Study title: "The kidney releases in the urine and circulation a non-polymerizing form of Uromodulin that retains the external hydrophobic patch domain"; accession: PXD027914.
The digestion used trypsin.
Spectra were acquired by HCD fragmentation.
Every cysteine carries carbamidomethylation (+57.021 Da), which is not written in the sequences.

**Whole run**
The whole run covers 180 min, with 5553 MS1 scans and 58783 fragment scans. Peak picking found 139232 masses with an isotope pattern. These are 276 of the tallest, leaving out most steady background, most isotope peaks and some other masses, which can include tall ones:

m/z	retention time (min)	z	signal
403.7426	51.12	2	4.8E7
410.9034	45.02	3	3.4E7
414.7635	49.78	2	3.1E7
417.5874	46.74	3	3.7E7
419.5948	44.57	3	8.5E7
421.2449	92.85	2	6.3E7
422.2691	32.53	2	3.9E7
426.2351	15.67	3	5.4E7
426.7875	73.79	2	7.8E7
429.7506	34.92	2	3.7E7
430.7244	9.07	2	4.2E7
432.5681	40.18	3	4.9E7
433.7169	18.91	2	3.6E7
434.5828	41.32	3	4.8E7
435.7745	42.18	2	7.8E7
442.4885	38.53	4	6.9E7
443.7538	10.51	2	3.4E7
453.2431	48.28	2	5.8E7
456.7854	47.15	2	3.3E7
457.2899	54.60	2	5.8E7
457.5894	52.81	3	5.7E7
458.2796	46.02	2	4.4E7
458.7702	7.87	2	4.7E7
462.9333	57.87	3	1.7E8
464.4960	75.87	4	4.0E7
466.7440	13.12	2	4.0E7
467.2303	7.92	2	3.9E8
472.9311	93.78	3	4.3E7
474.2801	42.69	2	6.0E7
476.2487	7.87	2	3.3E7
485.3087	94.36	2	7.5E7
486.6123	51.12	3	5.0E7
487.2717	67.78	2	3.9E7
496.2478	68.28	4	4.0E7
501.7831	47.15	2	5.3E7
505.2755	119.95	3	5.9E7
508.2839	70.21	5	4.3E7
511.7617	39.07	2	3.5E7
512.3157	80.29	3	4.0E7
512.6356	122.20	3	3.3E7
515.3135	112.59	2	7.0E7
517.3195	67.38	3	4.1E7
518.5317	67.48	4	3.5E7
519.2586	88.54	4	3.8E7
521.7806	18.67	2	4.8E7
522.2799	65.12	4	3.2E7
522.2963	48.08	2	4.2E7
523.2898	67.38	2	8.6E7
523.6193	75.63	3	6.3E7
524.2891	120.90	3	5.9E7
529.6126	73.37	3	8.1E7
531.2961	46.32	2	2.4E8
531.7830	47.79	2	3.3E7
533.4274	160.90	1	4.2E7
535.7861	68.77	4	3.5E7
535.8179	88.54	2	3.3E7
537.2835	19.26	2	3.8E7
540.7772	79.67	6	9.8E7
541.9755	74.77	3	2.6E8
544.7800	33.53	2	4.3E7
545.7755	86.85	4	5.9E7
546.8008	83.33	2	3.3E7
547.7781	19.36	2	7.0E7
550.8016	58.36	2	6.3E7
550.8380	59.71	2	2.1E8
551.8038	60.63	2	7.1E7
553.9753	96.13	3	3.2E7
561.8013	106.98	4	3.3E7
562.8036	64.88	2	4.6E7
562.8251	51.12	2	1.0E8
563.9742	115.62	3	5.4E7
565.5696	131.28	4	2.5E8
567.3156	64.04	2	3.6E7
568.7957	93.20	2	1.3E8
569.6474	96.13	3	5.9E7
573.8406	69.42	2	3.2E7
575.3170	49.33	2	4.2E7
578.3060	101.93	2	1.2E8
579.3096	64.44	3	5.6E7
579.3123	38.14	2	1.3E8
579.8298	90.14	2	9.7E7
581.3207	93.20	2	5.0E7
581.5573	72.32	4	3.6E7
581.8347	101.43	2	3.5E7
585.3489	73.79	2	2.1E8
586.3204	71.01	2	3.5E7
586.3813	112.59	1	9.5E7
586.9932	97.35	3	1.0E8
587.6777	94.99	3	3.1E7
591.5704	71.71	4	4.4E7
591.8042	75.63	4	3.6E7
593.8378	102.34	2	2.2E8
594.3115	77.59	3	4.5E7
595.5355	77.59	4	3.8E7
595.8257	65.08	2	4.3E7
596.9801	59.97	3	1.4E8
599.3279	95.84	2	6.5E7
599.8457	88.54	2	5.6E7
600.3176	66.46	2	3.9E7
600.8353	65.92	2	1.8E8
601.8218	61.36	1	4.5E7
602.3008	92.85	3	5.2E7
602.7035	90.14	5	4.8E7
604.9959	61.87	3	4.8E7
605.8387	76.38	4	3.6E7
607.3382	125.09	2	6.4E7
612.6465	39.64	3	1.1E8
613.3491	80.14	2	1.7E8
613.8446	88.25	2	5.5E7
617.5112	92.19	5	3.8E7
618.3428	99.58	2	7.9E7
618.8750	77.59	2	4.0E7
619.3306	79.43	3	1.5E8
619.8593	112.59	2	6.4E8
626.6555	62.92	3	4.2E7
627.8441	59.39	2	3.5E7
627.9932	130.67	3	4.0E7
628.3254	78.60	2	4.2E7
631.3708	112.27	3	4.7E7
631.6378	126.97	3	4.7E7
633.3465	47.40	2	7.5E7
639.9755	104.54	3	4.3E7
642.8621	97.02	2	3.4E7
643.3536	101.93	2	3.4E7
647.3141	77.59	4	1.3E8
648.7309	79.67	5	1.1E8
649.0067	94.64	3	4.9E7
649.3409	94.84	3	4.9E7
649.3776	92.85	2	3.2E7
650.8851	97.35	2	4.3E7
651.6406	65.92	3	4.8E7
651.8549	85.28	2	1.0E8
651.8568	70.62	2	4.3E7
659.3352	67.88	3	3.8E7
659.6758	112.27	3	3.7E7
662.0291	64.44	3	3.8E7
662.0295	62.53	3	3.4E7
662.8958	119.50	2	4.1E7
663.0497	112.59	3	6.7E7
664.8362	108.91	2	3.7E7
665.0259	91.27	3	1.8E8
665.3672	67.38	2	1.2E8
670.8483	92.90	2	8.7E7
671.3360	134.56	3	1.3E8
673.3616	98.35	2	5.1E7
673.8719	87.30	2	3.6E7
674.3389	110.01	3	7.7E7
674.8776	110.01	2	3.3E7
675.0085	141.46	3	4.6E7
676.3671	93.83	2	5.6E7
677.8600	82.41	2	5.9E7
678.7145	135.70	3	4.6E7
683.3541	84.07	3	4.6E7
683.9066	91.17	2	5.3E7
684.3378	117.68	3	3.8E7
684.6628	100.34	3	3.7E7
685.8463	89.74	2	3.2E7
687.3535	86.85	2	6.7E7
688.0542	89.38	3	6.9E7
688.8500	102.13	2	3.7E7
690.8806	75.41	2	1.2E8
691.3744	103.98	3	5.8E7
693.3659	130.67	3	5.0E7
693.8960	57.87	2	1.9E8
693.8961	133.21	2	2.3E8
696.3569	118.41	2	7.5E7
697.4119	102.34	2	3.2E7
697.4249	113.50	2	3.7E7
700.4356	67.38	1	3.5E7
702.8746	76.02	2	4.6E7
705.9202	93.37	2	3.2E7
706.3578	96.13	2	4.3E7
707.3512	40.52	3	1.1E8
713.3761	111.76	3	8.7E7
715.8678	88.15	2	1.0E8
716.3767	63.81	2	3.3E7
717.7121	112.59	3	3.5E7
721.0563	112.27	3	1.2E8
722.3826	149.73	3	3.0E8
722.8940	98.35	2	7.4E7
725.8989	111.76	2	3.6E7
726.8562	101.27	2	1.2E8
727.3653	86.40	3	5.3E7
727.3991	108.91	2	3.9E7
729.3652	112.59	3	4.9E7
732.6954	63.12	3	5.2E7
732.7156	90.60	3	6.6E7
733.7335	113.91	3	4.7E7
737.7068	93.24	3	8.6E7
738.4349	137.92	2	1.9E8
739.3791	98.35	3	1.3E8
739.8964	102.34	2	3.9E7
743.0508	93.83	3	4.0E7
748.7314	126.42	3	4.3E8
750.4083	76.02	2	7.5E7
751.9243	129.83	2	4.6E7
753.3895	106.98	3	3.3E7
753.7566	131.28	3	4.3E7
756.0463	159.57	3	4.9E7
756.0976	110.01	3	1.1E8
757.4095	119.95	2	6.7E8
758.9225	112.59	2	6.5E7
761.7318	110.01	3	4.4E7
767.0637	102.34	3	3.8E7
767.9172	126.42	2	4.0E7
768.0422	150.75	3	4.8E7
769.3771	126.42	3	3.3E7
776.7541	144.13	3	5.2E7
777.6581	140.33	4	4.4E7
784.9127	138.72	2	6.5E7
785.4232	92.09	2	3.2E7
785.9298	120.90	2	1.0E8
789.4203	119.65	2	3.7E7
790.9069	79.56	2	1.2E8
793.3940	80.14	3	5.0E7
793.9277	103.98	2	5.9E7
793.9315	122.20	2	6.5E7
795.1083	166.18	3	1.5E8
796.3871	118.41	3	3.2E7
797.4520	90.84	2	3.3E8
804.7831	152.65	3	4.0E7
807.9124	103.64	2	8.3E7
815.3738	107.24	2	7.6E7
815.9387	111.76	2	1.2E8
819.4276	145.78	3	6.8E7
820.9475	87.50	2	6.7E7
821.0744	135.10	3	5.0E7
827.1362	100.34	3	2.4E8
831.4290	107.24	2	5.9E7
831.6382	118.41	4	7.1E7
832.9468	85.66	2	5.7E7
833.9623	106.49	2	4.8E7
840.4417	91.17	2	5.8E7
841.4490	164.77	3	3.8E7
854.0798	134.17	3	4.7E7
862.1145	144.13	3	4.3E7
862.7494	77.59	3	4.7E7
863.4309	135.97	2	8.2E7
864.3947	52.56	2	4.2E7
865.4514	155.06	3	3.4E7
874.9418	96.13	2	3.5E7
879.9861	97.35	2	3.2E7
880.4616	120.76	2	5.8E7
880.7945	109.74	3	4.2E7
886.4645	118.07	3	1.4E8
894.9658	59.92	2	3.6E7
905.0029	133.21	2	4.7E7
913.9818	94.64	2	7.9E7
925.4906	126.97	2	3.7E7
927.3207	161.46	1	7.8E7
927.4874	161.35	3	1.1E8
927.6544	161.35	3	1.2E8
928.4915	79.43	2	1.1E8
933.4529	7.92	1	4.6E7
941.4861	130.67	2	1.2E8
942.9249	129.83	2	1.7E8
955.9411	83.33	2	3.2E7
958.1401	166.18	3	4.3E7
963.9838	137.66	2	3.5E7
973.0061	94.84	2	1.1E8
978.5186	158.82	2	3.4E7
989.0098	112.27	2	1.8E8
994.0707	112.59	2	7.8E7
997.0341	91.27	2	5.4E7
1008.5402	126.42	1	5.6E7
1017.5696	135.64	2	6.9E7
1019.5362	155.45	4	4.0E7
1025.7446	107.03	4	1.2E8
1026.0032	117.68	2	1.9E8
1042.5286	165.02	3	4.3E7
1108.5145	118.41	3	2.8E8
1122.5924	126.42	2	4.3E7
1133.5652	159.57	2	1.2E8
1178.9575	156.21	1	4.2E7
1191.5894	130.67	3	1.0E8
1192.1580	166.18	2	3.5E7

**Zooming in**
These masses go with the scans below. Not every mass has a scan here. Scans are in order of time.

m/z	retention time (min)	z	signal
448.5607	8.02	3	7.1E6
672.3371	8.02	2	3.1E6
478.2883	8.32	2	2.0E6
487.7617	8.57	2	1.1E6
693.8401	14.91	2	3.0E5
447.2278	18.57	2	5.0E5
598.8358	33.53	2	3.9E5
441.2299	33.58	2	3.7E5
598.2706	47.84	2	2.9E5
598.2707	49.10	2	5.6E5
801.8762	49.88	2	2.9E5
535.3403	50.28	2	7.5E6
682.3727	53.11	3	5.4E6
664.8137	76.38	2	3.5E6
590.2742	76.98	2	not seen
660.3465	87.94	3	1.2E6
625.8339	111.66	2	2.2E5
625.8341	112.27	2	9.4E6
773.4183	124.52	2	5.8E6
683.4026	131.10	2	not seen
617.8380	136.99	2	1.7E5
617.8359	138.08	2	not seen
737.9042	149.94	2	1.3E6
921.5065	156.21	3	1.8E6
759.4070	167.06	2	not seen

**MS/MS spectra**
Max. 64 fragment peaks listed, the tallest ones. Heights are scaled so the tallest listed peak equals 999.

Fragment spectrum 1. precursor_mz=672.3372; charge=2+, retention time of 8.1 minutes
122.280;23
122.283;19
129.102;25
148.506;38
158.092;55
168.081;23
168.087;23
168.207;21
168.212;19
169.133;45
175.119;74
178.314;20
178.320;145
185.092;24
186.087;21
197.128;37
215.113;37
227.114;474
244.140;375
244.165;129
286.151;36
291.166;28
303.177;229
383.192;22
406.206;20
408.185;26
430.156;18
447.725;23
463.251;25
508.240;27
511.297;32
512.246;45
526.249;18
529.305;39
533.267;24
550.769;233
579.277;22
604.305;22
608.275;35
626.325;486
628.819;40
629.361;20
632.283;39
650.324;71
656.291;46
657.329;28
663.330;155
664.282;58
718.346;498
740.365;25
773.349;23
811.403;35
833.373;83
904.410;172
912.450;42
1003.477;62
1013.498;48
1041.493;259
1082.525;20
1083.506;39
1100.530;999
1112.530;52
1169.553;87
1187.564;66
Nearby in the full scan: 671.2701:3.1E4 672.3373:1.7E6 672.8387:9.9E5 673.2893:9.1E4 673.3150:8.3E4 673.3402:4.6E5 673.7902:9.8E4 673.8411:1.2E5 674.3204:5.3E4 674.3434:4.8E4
Hits:
1) SRPVADNATEAGR (prob. 0.99)
Matched peaks:
175.119,y1
303.177,y3
533.267,y5
604.305,y6
718.346,y7
833.373,y8
904.410,y9
1003.477,y10
1100.530,y11
550.769,y11++
628.819,y12++
244.140,b2
511.297,b5
626.325,b6
740.365,b7
811.403,b8
406.206,b8++
912.450,b9
1041.493,b10
1112.530,b11
1169.553,b12
158.092,y1-NH3
215.113,y2-NH3
286.151,y3-NH3
408.185,y8-H2O++
1082.525,y11-H2O
1083.506,y11-NH3
227.114,b2-NH3
447.725,b9-H2O++
512.246,b10-H2O++
1013.498,a10
663.330,p-H2O++
169.133,PV-CO internal
186.087,NA internal
197.128,PV internal
383.192,PVAD internal

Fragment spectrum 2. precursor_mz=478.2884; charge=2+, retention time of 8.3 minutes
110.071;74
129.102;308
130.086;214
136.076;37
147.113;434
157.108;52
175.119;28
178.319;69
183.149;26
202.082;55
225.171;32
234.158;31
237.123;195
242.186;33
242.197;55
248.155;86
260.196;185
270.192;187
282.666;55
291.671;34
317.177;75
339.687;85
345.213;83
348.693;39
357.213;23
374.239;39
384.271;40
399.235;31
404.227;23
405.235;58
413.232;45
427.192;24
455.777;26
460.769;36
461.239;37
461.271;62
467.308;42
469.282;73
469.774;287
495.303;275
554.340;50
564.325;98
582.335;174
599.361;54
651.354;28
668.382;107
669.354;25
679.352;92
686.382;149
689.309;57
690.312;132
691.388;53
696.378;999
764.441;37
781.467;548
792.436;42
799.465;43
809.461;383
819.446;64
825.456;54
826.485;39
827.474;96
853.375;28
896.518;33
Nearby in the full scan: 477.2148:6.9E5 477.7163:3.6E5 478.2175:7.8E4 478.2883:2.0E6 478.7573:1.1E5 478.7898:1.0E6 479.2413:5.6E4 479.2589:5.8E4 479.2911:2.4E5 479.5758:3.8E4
Hits:
1) RLPQSNLK (prob. 0.99)
Matched peaks:
147.113,y1
260.196,y2
374.239,y3
461.271,y4
686.382,y6
799.465,y7
270.192,b2
495.303,b4
248.155,b4++
582.335,b5
291.671,b5++
696.378,b6
348.693,b6++
809.461,b7
405.235,b7++
129.102,y1-H2O
130.086,y1-NH3
242.186,y2-H2O
357.213,y3-NH3
669.354,y6-NH3
564.325,b5-H2O
282.666,b5-H2O++
679.352,b6-NH3
339.687,b6-H2O++
792.436,b7-NH3
242.197,a2
467.308,a4
554.340,a5
668.382,a6
781.467,a7
469.282,p-H2O++
469.774,p-NH3++
202.082,SN internal
427.192,PQSN internal

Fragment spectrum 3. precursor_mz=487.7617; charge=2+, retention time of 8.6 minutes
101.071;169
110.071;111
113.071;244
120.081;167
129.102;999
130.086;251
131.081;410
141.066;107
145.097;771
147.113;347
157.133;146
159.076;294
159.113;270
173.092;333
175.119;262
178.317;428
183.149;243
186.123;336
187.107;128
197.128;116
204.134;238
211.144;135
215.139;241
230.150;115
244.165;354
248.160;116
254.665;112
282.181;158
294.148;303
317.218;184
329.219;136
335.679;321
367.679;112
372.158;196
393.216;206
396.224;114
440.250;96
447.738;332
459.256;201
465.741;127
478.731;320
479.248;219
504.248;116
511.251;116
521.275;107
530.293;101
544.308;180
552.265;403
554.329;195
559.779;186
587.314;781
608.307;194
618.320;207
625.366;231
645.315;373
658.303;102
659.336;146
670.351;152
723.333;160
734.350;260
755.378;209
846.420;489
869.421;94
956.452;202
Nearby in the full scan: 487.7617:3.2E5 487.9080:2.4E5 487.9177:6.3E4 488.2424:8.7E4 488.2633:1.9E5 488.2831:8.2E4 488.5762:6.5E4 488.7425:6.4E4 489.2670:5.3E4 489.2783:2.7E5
Hits:
1) KGDEVELGK (prob. 0.65)
2) KADDVELGK (prob. 0.35)
Matched peaks, assuming the first:
147.113,y1
204.134,y2
317.218,y3
846.420,y8
186.123,b2
658.303,b6
129.102,y1-H2O
130.086,y1-NH3
187.107,y2-NH3
511.251,b5-H2O
479.248,p-NH3++
Further peaks fit a co-eluting peptide: TASVFSNHAERDK, charge 3, m/z 487.91; its peaks: b2 173.092, y5 618.320, y6 755.378, y7 869.421, y8 956.452

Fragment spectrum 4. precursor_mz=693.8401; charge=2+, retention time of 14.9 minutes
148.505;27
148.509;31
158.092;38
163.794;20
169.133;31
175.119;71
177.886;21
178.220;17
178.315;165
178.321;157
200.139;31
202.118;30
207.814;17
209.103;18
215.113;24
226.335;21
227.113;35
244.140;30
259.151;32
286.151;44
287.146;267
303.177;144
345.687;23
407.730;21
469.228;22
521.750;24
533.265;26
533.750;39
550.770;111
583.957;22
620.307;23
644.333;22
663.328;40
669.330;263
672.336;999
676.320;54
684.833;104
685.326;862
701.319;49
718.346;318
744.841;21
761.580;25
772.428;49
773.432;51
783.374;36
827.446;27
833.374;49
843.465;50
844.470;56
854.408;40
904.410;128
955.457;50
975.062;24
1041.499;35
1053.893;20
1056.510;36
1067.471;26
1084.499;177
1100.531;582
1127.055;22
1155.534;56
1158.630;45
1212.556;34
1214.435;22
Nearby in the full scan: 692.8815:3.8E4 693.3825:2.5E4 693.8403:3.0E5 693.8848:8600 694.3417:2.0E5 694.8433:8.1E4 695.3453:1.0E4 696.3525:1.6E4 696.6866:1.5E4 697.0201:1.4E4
Compared with scan 1, this peptide measures about 43.01 Da heavier. Shared peaks include that scan's y1, y3, y5, y7, y8, y9, y11 and y11++. Moved by the same mass: that scan's b2 to 287.146, b6 to 669.330, b7 to 783.374, b8 to 854.408, b9 to 955.457.
Hits:
1) (+43.01)-SRPVADNATEAGR (prob. 0.75)
Matched peaks:
175.119,y1
303.177,y3
533.265,y5
718.346,y7
833.374,y8
904.410,y9
1100.531,y11
550.770,y11++
287.146,b2
669.330,b6
783.374,b7
854.408,b8
955.457,b9
1084.499,b10
1155.534,b11
1212.556,b12
158.092,y1-NH3
215.113,y2-NH3
286.151,y3-NH3
701.319,y7-NH3
620.307,y12-NH3++
469.228,b9-H2O++
1067.471,b10-NH3
533.750,b10-H2O++
259.151,a2
1056.510,a10
684.833,p-H2O++
685.326,p-NH3++

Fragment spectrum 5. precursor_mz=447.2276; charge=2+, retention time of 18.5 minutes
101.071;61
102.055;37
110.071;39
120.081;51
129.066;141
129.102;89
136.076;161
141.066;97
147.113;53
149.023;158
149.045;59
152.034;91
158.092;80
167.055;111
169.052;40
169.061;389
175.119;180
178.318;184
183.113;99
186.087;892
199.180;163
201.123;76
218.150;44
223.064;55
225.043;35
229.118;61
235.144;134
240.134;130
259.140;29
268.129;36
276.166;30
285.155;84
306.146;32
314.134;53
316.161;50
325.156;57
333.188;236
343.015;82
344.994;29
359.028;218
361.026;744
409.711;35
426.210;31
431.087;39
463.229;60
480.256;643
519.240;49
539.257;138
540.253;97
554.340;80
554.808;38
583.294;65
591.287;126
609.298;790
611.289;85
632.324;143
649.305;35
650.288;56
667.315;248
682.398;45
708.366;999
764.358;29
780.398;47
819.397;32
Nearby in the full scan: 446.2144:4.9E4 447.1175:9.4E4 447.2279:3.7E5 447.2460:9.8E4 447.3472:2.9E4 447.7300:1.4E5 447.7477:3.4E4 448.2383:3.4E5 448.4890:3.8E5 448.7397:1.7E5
Hits:
1) GQVEFGTR (prob. 0.99)
Matched peaks:
175.119,y1
276.166,y2
333.188,y3
480.256,y4
609.298,y5
708.366,y6
186.087,b2
285.155,b3
259.140,y2-NH3
316.161,y3-NH3
463.229,y4-NH3
591.287,y5-H2O
819.397,y7-NH3
409.711,y7-H2O++
169.061,b2-NH3
268.129,b3-NH3
158.092,a2
201.123,VE-CO internal
229.118,VE internal
306.146,FGT internal
101.071,imm. Q
102.055,imm. E
120.081,imm. F

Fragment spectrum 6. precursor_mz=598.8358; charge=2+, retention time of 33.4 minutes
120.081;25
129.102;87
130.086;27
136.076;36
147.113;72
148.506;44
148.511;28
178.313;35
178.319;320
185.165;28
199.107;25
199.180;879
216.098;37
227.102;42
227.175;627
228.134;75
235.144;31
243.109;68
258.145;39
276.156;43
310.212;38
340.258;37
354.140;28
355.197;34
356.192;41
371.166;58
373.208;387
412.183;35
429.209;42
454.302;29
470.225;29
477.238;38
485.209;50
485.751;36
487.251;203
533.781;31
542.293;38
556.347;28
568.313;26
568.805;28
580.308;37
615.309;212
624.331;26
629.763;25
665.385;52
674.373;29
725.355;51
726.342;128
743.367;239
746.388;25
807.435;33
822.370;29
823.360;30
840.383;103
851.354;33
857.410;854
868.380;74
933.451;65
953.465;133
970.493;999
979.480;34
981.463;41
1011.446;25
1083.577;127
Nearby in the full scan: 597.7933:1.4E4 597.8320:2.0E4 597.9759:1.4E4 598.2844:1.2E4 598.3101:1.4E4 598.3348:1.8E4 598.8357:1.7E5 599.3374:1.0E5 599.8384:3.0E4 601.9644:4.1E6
Hits:
1) LLLNQQNPEK (prob. 0.99)
Matched peaks:
147.113,y1
276.156,y2
373.208,y3
487.251,y4
615.309,y5
743.367,y6
857.410,y7
429.209,y7++
970.493,y8
485.751,y8++
1083.577,y9
542.293,y9++
227.175,b2
340.258,b3
454.302,b4
129.102,y1-H2O
130.086,y1-NH3
258.145,y2-H2O
355.197,y3-H2O
470.225,y4-NH3
725.355,y6-H2O
726.342,y6-NH3
840.383,y7-NH3
953.465,y8-NH3
477.238,y8-NH3++
533.781,y9-NH3++
807.435,b7-NH3
199.180,a2
199.107,PE-CO internal
227.102,PE internal
228.134,LN internal
243.109,NQ internal
356.192,LNQ internal
371.166,NQQ internal
485.209,NQQN internal

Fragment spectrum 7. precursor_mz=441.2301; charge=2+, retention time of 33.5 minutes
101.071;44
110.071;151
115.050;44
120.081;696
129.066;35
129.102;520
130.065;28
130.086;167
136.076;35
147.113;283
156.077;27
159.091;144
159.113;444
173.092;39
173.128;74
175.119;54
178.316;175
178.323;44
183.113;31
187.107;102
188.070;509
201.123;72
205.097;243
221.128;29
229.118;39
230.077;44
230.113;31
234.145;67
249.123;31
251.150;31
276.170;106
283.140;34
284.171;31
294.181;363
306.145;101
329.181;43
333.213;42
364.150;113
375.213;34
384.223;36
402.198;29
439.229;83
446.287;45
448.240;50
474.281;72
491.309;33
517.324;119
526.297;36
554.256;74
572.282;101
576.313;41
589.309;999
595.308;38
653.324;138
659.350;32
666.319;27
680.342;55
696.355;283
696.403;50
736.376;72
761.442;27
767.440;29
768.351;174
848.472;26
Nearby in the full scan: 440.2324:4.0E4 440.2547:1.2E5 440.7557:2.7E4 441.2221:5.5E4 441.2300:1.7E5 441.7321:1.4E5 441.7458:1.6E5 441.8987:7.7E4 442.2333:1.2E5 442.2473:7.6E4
Hits:
1) FKATQTW (prob. 0.85)
Matched peaks:
205.097,y1
306.145,y2
276.170,b2
576.313,b5
659.350,b6-H2O
101.071,imm. Q
120.081,imm. F
159.091,imm. W
Further peaks fit a co-eluting peptide: IDVDTYR, charge 2, m/z 441.22; its peaks: y1 175.119, b2 229.118, y3 439.229, y4 554.256, y5 653.324, y6 768.351

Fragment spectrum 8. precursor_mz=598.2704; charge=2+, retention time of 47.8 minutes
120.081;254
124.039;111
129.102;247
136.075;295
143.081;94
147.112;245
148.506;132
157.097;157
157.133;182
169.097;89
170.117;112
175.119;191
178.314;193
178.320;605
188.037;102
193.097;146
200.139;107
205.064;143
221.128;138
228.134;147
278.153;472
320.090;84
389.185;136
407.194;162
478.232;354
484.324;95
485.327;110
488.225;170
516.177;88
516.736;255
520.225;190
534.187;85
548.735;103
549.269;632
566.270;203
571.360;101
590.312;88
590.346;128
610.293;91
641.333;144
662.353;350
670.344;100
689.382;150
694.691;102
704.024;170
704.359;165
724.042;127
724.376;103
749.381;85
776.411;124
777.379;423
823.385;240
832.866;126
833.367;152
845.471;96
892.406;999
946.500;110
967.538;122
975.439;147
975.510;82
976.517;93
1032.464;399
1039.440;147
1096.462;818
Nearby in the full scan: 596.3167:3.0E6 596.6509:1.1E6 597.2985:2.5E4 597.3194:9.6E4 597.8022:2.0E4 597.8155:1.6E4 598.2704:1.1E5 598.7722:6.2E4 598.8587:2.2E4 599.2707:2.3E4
Hits:
1) VGM(+15.99)DDLAAEMK (prob. 0.99)
Matched peaks:
147.112,y1
278.153,y2
407.194,y3
478.232,y4
549.269,y5
662.353,y6
777.379,y7
892.406,y8
1039.440,y9
520.225,y9++
1096.462,y10
548.735,y10++
157.097,b2
534.187,b5
389.185,y3-H2O
975.439,y9-CH4SO
488.225,y9-CH4SO++
1032.464,y10-CH4SO
516.736,y10-CH4SO++
516.177,b5-H2O
129.102,a2
566.270,p-CH4SO++
143.081,AA internal
205.064,GM(+15.99) internal
320.090,GM(+15.99)D internal

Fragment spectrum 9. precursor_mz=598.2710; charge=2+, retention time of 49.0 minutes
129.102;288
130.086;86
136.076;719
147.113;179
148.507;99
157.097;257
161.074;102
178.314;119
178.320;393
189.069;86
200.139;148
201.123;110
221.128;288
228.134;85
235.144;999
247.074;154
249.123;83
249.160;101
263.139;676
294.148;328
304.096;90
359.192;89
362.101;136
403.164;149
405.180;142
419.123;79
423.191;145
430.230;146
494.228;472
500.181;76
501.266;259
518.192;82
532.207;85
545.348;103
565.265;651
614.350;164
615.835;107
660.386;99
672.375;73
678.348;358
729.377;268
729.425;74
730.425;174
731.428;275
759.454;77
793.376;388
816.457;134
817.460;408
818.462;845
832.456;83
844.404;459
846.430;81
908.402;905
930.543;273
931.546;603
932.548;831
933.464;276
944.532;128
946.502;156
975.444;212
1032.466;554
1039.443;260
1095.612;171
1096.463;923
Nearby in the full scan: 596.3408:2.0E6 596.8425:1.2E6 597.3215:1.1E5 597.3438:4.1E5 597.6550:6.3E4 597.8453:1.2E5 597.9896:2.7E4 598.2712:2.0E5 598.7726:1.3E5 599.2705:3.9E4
Same precursor as scan 8. A modification may sit on another residue here, which would move the fragments between the two sites. Recurring here: scan 8's b2, y1, y9 and y10.
Hits:
1) VGMDDLAAEM(+15.99)K (prob. 0.99)
Matched peaks:
147.113,y1
294.148,y2
423.191,y3
494.228,y4
565.265,y5
678.348,y6
793.376,y7
908.402,y8
1039.443,y9
1096.463,y10
157.097,b2
403.164,b4
518.192,b5
130.086,y1-NH3
359.192,y3-CH4SO
405.180,y3-H2O
430.230,y4-CH4SO
501.266,y5-CH4SO
614.350,y6-CH4SO
729.377,y7-CH4SO
844.404,y8-CH4SO
975.444,y9-CH4SO
1032.466,y10-CH4SO
500.181,b5-H2O
129.102,a2
304.096,GMD internal
362.101,MDD internal
419.123,GMDD internal

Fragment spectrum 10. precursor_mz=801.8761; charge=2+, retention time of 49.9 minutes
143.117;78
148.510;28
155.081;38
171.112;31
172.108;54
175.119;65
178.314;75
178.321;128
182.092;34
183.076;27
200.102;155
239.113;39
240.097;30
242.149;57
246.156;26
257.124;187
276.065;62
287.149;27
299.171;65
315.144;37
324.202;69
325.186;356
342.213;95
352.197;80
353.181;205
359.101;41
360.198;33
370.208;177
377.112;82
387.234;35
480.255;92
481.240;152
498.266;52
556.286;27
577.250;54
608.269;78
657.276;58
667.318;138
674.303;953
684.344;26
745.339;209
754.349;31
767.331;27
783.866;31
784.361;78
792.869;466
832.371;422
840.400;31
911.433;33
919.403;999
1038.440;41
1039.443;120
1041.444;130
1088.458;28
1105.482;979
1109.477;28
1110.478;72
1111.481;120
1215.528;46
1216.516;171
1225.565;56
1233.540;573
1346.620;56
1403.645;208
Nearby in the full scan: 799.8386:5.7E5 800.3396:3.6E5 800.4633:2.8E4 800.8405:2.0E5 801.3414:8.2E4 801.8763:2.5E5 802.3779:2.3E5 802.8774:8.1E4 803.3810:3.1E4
Hits:
1) QAGIQWSSAPGCNAR (prob. 0.99)
Matched peaks:
175.119,y1
246.156,y2
360.198,y3
577.250,y5
674.303,y6
745.339,y7
832.371,y8
919.403,y9
1105.482,y10
1233.540,y11
1346.620,y12
1403.645,y13
200.102,b2
257.124,b3
370.208,b4
498.266,b5
684.344,b6
657.276,y6-NH3
1088.458,y10-NH3
1215.528,y11-H2O
1216.516,y11-NH3
608.269,y11-H2O++
182.092,b2-H2O
183.076,b2-NH3
239.113,b3-H2O
240.097,b3-NH3
352.197,b4-H2O
353.181,b4-NH3
480.255,b5-H2O
481.240,b5-NH3
667.318,b6-NH3
754.349,b7-NH3
840.400,b8-H2O
911.433,b9-H2O
172.108,a2
342.213,a4
792.869,p-H2O++
143.117,GI-CO internal
155.081,PG internal
171.112,GI internal
242.149,IQ internal
287.149,QW-CO internal
299.171,GIQ internal
315.144,QW internal

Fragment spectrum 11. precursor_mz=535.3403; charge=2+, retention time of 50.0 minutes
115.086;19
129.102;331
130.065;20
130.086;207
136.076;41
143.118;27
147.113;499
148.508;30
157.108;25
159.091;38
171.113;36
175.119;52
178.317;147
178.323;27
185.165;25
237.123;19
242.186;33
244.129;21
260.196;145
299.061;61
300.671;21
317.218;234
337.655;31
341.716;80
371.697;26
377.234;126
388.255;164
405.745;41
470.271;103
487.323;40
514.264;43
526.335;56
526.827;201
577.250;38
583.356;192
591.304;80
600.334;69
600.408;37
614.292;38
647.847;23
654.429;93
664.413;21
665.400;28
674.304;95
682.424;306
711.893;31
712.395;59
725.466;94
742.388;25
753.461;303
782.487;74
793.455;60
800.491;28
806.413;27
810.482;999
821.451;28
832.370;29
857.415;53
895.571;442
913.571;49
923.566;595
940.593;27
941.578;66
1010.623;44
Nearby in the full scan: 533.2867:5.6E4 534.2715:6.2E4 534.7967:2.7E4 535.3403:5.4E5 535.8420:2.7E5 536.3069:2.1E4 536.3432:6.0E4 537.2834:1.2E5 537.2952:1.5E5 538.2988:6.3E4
Hits:
1) RLAEIVAGLK (prob. 0.99)
Matched peaks:
147.113,y1
260.196,y2
317.218,y3
388.255,y4
487.323,y5
600.408,y6
800.491,y8
913.571,y9
470.271,b4
583.356,b5
682.424,b6
341.716,b6++
753.461,b7
377.234,b7++
810.482,b8
405.745,b8++
923.566,b9
129.102,y1-H2O
130.086,y1-NH3
242.186,y2-H2O
664.413,b6-H2O
665.400,b6-NH3
793.455,b8-NH3
654.429,a6
725.466,a7
782.487,a8
895.571,a9
526.335,p-H2O++
526.827,p-NH3++
143.118,VA-CO internal
171.113,VA internal

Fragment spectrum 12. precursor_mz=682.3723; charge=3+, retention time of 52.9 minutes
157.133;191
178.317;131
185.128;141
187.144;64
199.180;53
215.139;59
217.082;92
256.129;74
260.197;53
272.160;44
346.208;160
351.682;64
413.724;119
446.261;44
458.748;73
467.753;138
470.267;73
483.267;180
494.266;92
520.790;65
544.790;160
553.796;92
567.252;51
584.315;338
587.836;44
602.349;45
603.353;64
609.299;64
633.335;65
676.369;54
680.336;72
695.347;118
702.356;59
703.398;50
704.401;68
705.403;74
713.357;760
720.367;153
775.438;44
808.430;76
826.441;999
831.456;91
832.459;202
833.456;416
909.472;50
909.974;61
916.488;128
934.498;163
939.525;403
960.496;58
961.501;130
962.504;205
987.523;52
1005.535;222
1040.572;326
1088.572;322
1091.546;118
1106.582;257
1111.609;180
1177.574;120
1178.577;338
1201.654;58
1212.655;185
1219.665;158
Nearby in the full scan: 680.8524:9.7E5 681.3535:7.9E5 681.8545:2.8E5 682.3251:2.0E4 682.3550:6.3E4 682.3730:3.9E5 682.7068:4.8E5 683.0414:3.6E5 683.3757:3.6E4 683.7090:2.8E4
Hits:
1) KVYNQSLTATLIETHGAAK (prob. 0.99)
Matched peaks:
346.208,y4
483.267,y5
584.315,y6
713.357,y7
826.441,y8
413.724,y8++
939.525,y9
470.267,y9++
1040.572,y10
520.790,y10++
1111.609,y11
1212.655,y12
909.472,y17++
633.335,b5
720.367,b6
833.456,b7
934.498,b8
467.753,b8++
1005.535,b9
1106.582,b10
553.796,b10++
1219.665,b11
272.160,y3-NH3
695.347,y7-H2O
808.430,y8-H2O
702.356,b6-H2O
351.682,b6-H2O++
916.488,b8-H2O
458.748,b8-H2O++
987.523,b9-H2O
494.266,b9-H2O++
1088.572,b10-H2O
544.790,b10-H2O++
1201.654,b11-H2O
676.369,p-H2O+++
187.144,LT-CO internal
215.139,LT internal
909.974,y17++ 13C
Further peaks fit a co-eluting peptide: ALSEEGATGVADLK, charge 2, m/z 680.85; its peaks: b2 185.128, y2 260.197, y4 446.261, y6 602.349, y7 703.398, y9 831.456, y10 960.496

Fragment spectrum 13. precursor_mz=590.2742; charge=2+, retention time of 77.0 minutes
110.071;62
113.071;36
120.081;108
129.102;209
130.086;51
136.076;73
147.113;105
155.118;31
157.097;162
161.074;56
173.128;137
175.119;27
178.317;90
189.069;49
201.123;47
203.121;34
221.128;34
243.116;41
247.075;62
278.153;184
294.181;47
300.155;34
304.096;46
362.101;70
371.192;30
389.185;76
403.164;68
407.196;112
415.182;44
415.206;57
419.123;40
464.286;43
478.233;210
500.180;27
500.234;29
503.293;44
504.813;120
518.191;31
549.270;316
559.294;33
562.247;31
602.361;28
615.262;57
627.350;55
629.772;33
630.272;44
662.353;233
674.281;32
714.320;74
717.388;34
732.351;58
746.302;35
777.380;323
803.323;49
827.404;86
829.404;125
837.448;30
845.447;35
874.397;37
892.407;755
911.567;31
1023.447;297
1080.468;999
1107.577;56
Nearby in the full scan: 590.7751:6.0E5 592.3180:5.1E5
Against scan 8, this peptide measures about 15.99 Da lighter. The peaks in common include that scan's y1, y2, y3, y4, y5, y6, y7 and y8. Moved by the same mass: scan 8's b5 to 518.191, y9 to 1023.447, y10 to 1080.468.
Hits:
1) VGMDDLAAEMK (prob. 0.99)
Matched peaks:
147.113,y1
278.153,y2
407.196,y3
478.233,y4
549.270,y5
662.353,y6
777.380,y7
892.407,y8
1023.447,y9
1080.468,y10
157.097,b2
403.164,b4
518.191,b5
130.086,y1-NH3
389.185,y3-H2O
874.397,y8-H2O
500.180,b5-H2O
129.102,a2
161.074,GM-CO internal
189.069,GM internal
247.075,MD internal
300.155,DLA internal
304.096,GMD internal
362.101,MDD internal
371.192,DLAA internal
415.182,DDLA internal
419.123,GMDD internal

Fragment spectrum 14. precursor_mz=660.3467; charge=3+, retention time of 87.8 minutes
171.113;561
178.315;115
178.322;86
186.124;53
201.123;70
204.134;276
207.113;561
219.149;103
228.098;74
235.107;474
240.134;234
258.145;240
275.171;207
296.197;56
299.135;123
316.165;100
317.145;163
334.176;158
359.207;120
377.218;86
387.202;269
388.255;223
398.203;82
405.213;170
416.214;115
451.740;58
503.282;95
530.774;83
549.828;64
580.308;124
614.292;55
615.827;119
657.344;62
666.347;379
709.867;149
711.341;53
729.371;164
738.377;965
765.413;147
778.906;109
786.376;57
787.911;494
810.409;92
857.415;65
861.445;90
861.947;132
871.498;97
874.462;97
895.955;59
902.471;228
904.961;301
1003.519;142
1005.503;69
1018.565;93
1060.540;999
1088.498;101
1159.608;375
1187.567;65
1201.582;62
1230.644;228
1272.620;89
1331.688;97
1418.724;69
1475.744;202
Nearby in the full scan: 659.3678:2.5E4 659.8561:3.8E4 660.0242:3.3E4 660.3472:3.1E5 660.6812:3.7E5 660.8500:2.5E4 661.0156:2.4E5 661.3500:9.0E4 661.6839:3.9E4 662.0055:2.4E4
Hits:
1) AVSFVGSTAVGTHVYDLAGK (prob. 0.99)
Matched peaks:
204.134,y2
275.171,y3
388.255,y4
503.282,y5
666.347,y6
765.413,y7
902.471,y8
451.740,y8++
1003.519,y9
1060.540,y10
530.774,y10++
1159.608,y11
580.308,y11++
1230.644,y12
615.827,y12++
1331.688,y13
1418.724,y14
709.867,y14++
1475.744,y15
738.377,y15++
787.911,y16++
861.445,y17++
904.961,y18++
171.113,b2
258.145,b3
405.213,b4
657.344,b14++
186.124,y2-H2O
729.371,y15-H2O++
778.906,y16-H2O++
895.955,y18-H2O++
240.134,b3-H2O
387.202,b4-H2O
377.218,a4
207.113,SF-CO internal
235.107,SF internal
316.165,VSF-H2O internal
317.145,GSTA internal
334.176,VSF internal
861.947,y17++ 13C

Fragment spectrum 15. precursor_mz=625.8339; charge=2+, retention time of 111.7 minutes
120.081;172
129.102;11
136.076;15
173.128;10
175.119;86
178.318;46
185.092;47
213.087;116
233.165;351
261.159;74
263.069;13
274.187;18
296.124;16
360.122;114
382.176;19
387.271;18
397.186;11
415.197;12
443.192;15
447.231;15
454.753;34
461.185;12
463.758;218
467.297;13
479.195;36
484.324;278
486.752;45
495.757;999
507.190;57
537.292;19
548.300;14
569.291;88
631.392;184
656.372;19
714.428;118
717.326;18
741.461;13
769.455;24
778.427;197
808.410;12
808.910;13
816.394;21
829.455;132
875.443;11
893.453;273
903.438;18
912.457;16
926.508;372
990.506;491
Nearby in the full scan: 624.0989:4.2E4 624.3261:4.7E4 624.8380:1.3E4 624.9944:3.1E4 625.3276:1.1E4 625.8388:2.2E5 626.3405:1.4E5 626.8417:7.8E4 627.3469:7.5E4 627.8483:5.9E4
Hits:
1) LFPDM(+15.99)FPLVR (prob. 0.99)
Matched peaks:
175.119,y1
274.187,y2
387.271,y3
484.324,y4
631.392,y5
778.427,y6
893.453,y7
447.231,y7++
990.506,y8
495.757,y8++
569.291,y9++
261.159,b2
467.297,y4-NH3
714.428,y6-CH4SO
829.455,y7-CH4SO
875.443,y7-H2O
926.508,y8-CH4SO
463.758,y8-CH4SO++
486.752,y8-H2O++
537.292,y9-CH4SO++
233.165,a2
185.092,PD-CO internal
213.087,PD internal
263.069,DM(+15.99) internal
360.122,PDM(+15.99) internal
507.190,FPDM(+15.99) internal
717.326,PDM(+15.99)FPL internal
120.081,imm. F

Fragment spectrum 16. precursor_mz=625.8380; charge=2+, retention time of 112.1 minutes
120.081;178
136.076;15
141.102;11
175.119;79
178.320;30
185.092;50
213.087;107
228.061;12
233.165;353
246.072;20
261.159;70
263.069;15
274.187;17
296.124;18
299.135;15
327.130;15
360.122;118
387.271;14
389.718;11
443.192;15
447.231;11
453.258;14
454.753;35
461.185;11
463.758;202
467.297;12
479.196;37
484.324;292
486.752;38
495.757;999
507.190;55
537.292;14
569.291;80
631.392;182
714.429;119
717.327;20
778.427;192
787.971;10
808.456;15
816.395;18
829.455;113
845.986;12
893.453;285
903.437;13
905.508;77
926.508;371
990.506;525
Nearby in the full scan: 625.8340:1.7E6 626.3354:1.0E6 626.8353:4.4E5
The same precursor as scan 15 and at about the same time. Recurring here: that scan's y4, y5, y6, y7, y7++, y8, y8++ and y9++.
Hits:
1) LFPDM(+15.99)FPLVR (prob. 0.90)
Matched peaks:
175.119,y1
274.187,y2
387.271,y3
484.324,y4
631.392,y5
778.427,y6
389.718,y6++
893.453,y7
447.231,y7++
990.506,y8
495.757,y8++
569.291,y9++
261.159,b2
467.297,y4-NH3
714.429,y6-CH4SO
829.455,y7-CH4SO
926.508,y8-CH4SO
463.758,y8-CH4SO++
486.752,y8-H2O++
537.292,y9-CH4SO++
233.165,a2
185.092,PD-CO internal
213.087,PD internal
263.069,DM(+15.99) internal
360.122,PDM(+15.99) internal
507.190,FPDM(+15.99) internal
717.327,PDM(+15.99)FPL internal
120.081,imm. F

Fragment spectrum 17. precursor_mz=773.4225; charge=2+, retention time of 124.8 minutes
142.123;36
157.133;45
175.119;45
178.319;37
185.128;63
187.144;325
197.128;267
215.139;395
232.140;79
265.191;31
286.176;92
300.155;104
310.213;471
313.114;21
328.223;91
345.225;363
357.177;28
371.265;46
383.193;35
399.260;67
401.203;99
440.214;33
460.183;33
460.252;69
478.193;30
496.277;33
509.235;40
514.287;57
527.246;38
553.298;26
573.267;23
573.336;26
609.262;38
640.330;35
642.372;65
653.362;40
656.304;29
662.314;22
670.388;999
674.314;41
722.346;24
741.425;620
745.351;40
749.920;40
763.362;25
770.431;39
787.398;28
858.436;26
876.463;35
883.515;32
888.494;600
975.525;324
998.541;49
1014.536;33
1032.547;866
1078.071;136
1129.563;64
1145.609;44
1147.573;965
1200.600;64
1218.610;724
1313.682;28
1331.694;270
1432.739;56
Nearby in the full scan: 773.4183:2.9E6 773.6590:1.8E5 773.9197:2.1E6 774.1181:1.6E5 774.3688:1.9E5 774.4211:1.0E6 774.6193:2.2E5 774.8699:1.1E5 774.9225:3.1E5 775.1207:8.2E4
Hits:
1) ITLADGSFAPLDLGR (prob. 0.90)
Matched peaks:
175.119,y1
232.140,y2
345.225,y3
460.252,y4
573.336,y5
670.388,y6
741.425,y7
888.494,y8
975.525,y9
1032.547,y10
1147.573,y11
1218.610,y12
1331.694,y13
1432.739,y14
215.139,b2
328.223,b3
399.260,b4
514.287,b5
653.362,y6-NH3
1014.536,y10-H2O
1129.563,y11-H2O
1200.600,y12-H2O
1313.682,y13-H2O
197.128,b2-H2O
310.213,b3-H2O
496.277,b5-H2O
553.298,b6-H2O
640.330,b7-H2O
787.398,b8-H2O
858.436,b9-H2O
187.144,a2
371.265,a4
157.133,LA-CO internal
185.128,LA internal
286.176,TLA internal
300.155,LAD internal
357.177,LADG internal
401.203,TLAD internal

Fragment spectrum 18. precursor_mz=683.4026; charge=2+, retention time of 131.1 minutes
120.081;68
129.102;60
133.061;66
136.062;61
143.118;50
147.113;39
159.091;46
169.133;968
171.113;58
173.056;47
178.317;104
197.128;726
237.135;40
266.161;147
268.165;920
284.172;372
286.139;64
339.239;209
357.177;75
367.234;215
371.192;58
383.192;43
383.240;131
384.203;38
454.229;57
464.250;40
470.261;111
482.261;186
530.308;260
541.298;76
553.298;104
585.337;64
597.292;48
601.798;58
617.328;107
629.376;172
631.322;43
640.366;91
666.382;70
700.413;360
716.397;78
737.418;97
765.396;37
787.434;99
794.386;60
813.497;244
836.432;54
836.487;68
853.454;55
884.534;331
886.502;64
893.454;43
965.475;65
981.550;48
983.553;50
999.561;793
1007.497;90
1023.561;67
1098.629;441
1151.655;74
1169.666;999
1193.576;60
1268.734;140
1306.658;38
Hits:
1) PVAVDALAVFVHK (prob. 0.90)
Matched peaks:
147.113,y1
284.172,y2
383.240,y3
530.308,y4
629.376,y5
700.413,y6
813.497,y7
884.534,y8
999.561,y9
1098.629,y10
1169.666,y11
585.337,y11++
1268.734,y12
197.128,b2
268.165,b3
367.234,b4
482.261,b5
553.298,b6
666.382,b7
737.418,b8
836.487,b9
983.553,b10
129.102,y1-H2O
266.161,y2-H2O
981.550,y9-H2O
1151.655,y11-H2O
464.250,b5-H2O
169.133,a2
339.239,a4
143.118,VA-CO internal
171.113,VA internal
237.135,VH internal
286.139,AVD internal
357.177,AVDA internal
371.192,DALA internal
384.203,FVH internal
120.081,imm. F

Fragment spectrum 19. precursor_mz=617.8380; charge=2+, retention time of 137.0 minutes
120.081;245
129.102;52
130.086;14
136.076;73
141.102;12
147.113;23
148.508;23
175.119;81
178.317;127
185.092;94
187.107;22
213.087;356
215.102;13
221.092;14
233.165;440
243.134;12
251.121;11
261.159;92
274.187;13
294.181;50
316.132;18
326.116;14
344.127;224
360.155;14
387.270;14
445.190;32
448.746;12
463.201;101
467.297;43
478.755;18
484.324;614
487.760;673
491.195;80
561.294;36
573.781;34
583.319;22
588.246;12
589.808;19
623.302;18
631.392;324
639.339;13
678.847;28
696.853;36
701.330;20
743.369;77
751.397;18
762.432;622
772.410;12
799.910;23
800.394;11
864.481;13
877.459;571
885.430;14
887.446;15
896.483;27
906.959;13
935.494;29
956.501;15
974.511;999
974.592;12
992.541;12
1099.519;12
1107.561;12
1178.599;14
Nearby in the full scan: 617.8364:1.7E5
Against scan 15, the neutral mass is about 15.99 Da lighter. The peaks in common include scan 15's b2, y1, y2, y3, y4 and y5. Moved by the same mass, divided by the ion's charge: scan 15's y6 to 762.432, y7 to 877.459, y8 to 974.511, y8++ to 487.760, y9++ to 561.294.
Hits:
1) LFPDMFPLVR (prob. 0.99)
Matched peaks:
175.119,y1
274.187,y2
387.270,y3
484.324,y4
631.392,y5
762.432,y6
877.459,y7
974.511,y8
487.760,y8++
561.294,y9++
261.159,b2
467.297,y4-NH3
956.501,y8-H2O
478.755,y8-H2O++
233.165,a2
185.092,PD-CO internal
213.087,PD internal
344.127,PDM internal
360.155,FPD internal
491.195,FPDM internal
588.246,PDMFP internal
701.330,PDMFPL internal
120.081,imm. F

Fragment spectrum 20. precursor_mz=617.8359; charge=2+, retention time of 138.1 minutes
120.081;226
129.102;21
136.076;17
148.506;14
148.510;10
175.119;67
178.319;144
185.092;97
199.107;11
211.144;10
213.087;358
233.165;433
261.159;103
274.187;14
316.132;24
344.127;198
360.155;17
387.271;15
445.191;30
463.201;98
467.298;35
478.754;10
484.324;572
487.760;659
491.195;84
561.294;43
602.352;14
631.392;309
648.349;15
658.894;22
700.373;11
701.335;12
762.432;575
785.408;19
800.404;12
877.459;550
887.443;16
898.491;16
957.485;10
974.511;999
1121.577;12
The same precursor as scan 19. Shared peaks include scan 19's y3, y4, y5, y6, y7, y8, y8++ and y9++.
Hits:
1) LFPDMFPLVR (prob. 0.99)
Matched peaks:
175.119,y1
274.187,y2
387.271,y3
484.324,y4
631.392,y5
762.432,y6
877.459,y7
974.511,y8
487.760,y8++
1121.577,y9
561.294,y9++
261.159,b2
467.298,y4-NH3
957.485,y8-NH3
478.754,y8-H2O++
233.165,a2
185.092,PD-CO internal
211.144,PL internal
213.087,PD internal
344.127,PDM internal
360.155,FPD internal
491.195,FPDM internal
701.335,PDMFPL internal
120.081,imm. F

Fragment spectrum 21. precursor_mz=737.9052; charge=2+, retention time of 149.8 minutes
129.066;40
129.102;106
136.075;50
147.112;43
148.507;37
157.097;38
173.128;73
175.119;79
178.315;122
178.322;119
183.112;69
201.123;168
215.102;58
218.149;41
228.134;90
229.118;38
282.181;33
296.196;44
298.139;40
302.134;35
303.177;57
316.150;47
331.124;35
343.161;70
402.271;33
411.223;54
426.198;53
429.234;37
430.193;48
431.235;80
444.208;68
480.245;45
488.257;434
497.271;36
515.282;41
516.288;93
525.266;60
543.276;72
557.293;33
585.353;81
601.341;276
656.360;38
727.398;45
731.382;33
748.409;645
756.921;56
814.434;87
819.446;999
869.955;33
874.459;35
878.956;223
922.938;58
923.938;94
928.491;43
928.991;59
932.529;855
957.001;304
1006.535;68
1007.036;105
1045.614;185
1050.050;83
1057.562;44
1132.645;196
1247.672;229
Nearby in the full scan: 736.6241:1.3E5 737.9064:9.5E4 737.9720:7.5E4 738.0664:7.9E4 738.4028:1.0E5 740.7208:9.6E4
Hits:
1) GAVDSLLAFIGQQR (prob. 0.75)
2) GAVDSLLAFLGQQR (prob. 0.25)
Matched peaks, assuming the first:
175.119,y1
303.177,y2
431.235,y3
488.257,y4
601.341,y5
748.409,y6
819.446,y7
932.529,y8
1045.614,y9
1132.645,y10
1247.672,y11
129.066,b2
228.134,b3
343.161,b4
430.193,b5
543.276,b6
656.360,b7
727.398,b8
874.459,b9
731.382,y6-NH3
525.266,b6-H2O
515.282,a6
173.128,SL-CO internal
183.112,SL-H2O internal
201.123,SL internal
215.102,VD internal
298.139,DSL-H2O internal
302.134,VDS internal
316.150,DSL internal
429.234,DSLL internal

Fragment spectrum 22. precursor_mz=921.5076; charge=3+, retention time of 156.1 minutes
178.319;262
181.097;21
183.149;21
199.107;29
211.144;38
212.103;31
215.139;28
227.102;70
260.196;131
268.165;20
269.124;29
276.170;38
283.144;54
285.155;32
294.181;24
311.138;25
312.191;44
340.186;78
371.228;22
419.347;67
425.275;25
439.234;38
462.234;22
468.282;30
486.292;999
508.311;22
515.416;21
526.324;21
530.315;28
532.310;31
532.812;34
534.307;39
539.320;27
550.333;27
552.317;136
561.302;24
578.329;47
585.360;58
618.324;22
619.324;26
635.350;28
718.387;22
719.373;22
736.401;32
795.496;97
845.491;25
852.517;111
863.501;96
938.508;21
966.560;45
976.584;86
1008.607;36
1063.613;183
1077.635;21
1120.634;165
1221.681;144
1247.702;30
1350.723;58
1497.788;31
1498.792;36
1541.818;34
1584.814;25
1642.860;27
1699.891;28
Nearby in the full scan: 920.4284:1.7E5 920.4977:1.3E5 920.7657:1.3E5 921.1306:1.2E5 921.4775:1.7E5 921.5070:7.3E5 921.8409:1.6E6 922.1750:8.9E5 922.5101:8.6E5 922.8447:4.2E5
Hits:
1) YFKLPTILTTSFETGPNGPLVPELK (prob. 0.99)
Matched peaks:
260.196,y2
486.292,y4
585.360,y5
795.496,y7
852.517,y8
966.560,y9
1063.613,y10
532.310,y10++
1120.634,y11
1221.681,y12
1350.723,y13
1497.788,y14
1584.814,y15
311.138,b2
439.234,b3
552.317,b4
863.501,b7
976.584,b8
1077.635,b9
539.320,b9++
1541.818,b13
1642.860,b14
1699.891,b15
371.228,y3-H2O
468.282,y4-H2O
534.307,b4-H2O
845.491,b7-H2O
530.315,b9-H2O++
1247.702,b11-H2O
283.144,a2
181.097,PT-H2O internal
183.149,LP-CO internal
199.107,PT internal
211.144,LP internal
212.103,PN internal
215.139,TI internal
227.102,PE internal
268.165,GPL internal
269.124,GPN internal
276.170,FK internal
294.181,LPT-H2O internal
312.191,LPT internal
340.186,PEL internal
425.275,LPTI internal
526.324,PTILT internal
578.329,PNGPLV internal
532.812,y10++ 13C
1498.792,y14 13C

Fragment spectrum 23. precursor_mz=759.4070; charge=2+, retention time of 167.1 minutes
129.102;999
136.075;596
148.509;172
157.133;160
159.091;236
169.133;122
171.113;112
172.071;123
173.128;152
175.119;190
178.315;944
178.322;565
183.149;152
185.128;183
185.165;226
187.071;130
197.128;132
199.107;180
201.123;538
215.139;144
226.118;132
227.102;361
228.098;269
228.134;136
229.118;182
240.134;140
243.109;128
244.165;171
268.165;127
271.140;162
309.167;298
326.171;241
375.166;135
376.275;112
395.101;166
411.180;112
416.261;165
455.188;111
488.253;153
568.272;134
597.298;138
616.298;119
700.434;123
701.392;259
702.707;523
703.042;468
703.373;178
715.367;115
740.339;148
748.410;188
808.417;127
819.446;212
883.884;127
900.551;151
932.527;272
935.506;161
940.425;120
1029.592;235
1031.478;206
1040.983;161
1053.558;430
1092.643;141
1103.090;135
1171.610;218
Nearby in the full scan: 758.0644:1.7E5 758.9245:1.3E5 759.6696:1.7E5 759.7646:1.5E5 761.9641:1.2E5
Hits:
1) (+43.01)-GAVDSLLAFIGQQR (prob. 0.30)
2) (+43.01)-GAVDSLLAFLGQQR (prob. 0.10)
Matched peaks, assuming the first:
175.119,y1
488.253,y4
748.410,y6
819.446,y7
932.527,y8
172.071,b2
271.140,b3
455.188,b5-H2O
568.272,b6-H2O

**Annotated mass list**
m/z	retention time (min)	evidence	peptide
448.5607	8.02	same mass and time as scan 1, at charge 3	SRPVADNATEAGR
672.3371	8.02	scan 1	SRPVADNATEAGR
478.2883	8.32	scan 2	RLPQSNLK
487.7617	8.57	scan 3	KGDEVELGK (uncertain)
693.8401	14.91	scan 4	(+43.01)-SRPVADNATEAGR (uncertain)
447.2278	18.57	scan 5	GQVEFGTR
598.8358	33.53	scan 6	LLLNQQNPEK
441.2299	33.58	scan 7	FKATQTW
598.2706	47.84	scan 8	VGM(+15.99)DDLAAEMK
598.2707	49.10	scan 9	VGMDDLAAEM(+15.99)K
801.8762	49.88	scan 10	QAGIQWSSAPGCNAR
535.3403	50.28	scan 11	RLAEIVAGLK
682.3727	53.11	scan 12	KVYNQSLTATLIETHGAAK
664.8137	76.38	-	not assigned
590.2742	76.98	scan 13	VGMDDLAAEMK
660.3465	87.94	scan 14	AVSFVGSTAVGTHVYDLAGK
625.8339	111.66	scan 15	LFPDM(+15.99)FPLVR
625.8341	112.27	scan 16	LFPDM(+15.99)FPLVR
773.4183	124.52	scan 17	ITLADGSFAPLDLGR
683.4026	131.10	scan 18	PVAVDALAVFVHK
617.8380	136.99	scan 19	LFPDMFPLVR
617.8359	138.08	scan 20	LFPDMFPLVR
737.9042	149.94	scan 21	GAVDSLLAFIGQQR (I or L uncertain)
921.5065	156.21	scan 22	YFKLPTILTTSFETGPNGPLVPELK
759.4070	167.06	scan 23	(+43.01)-GAVDSLLAFIGQQR (only a guess)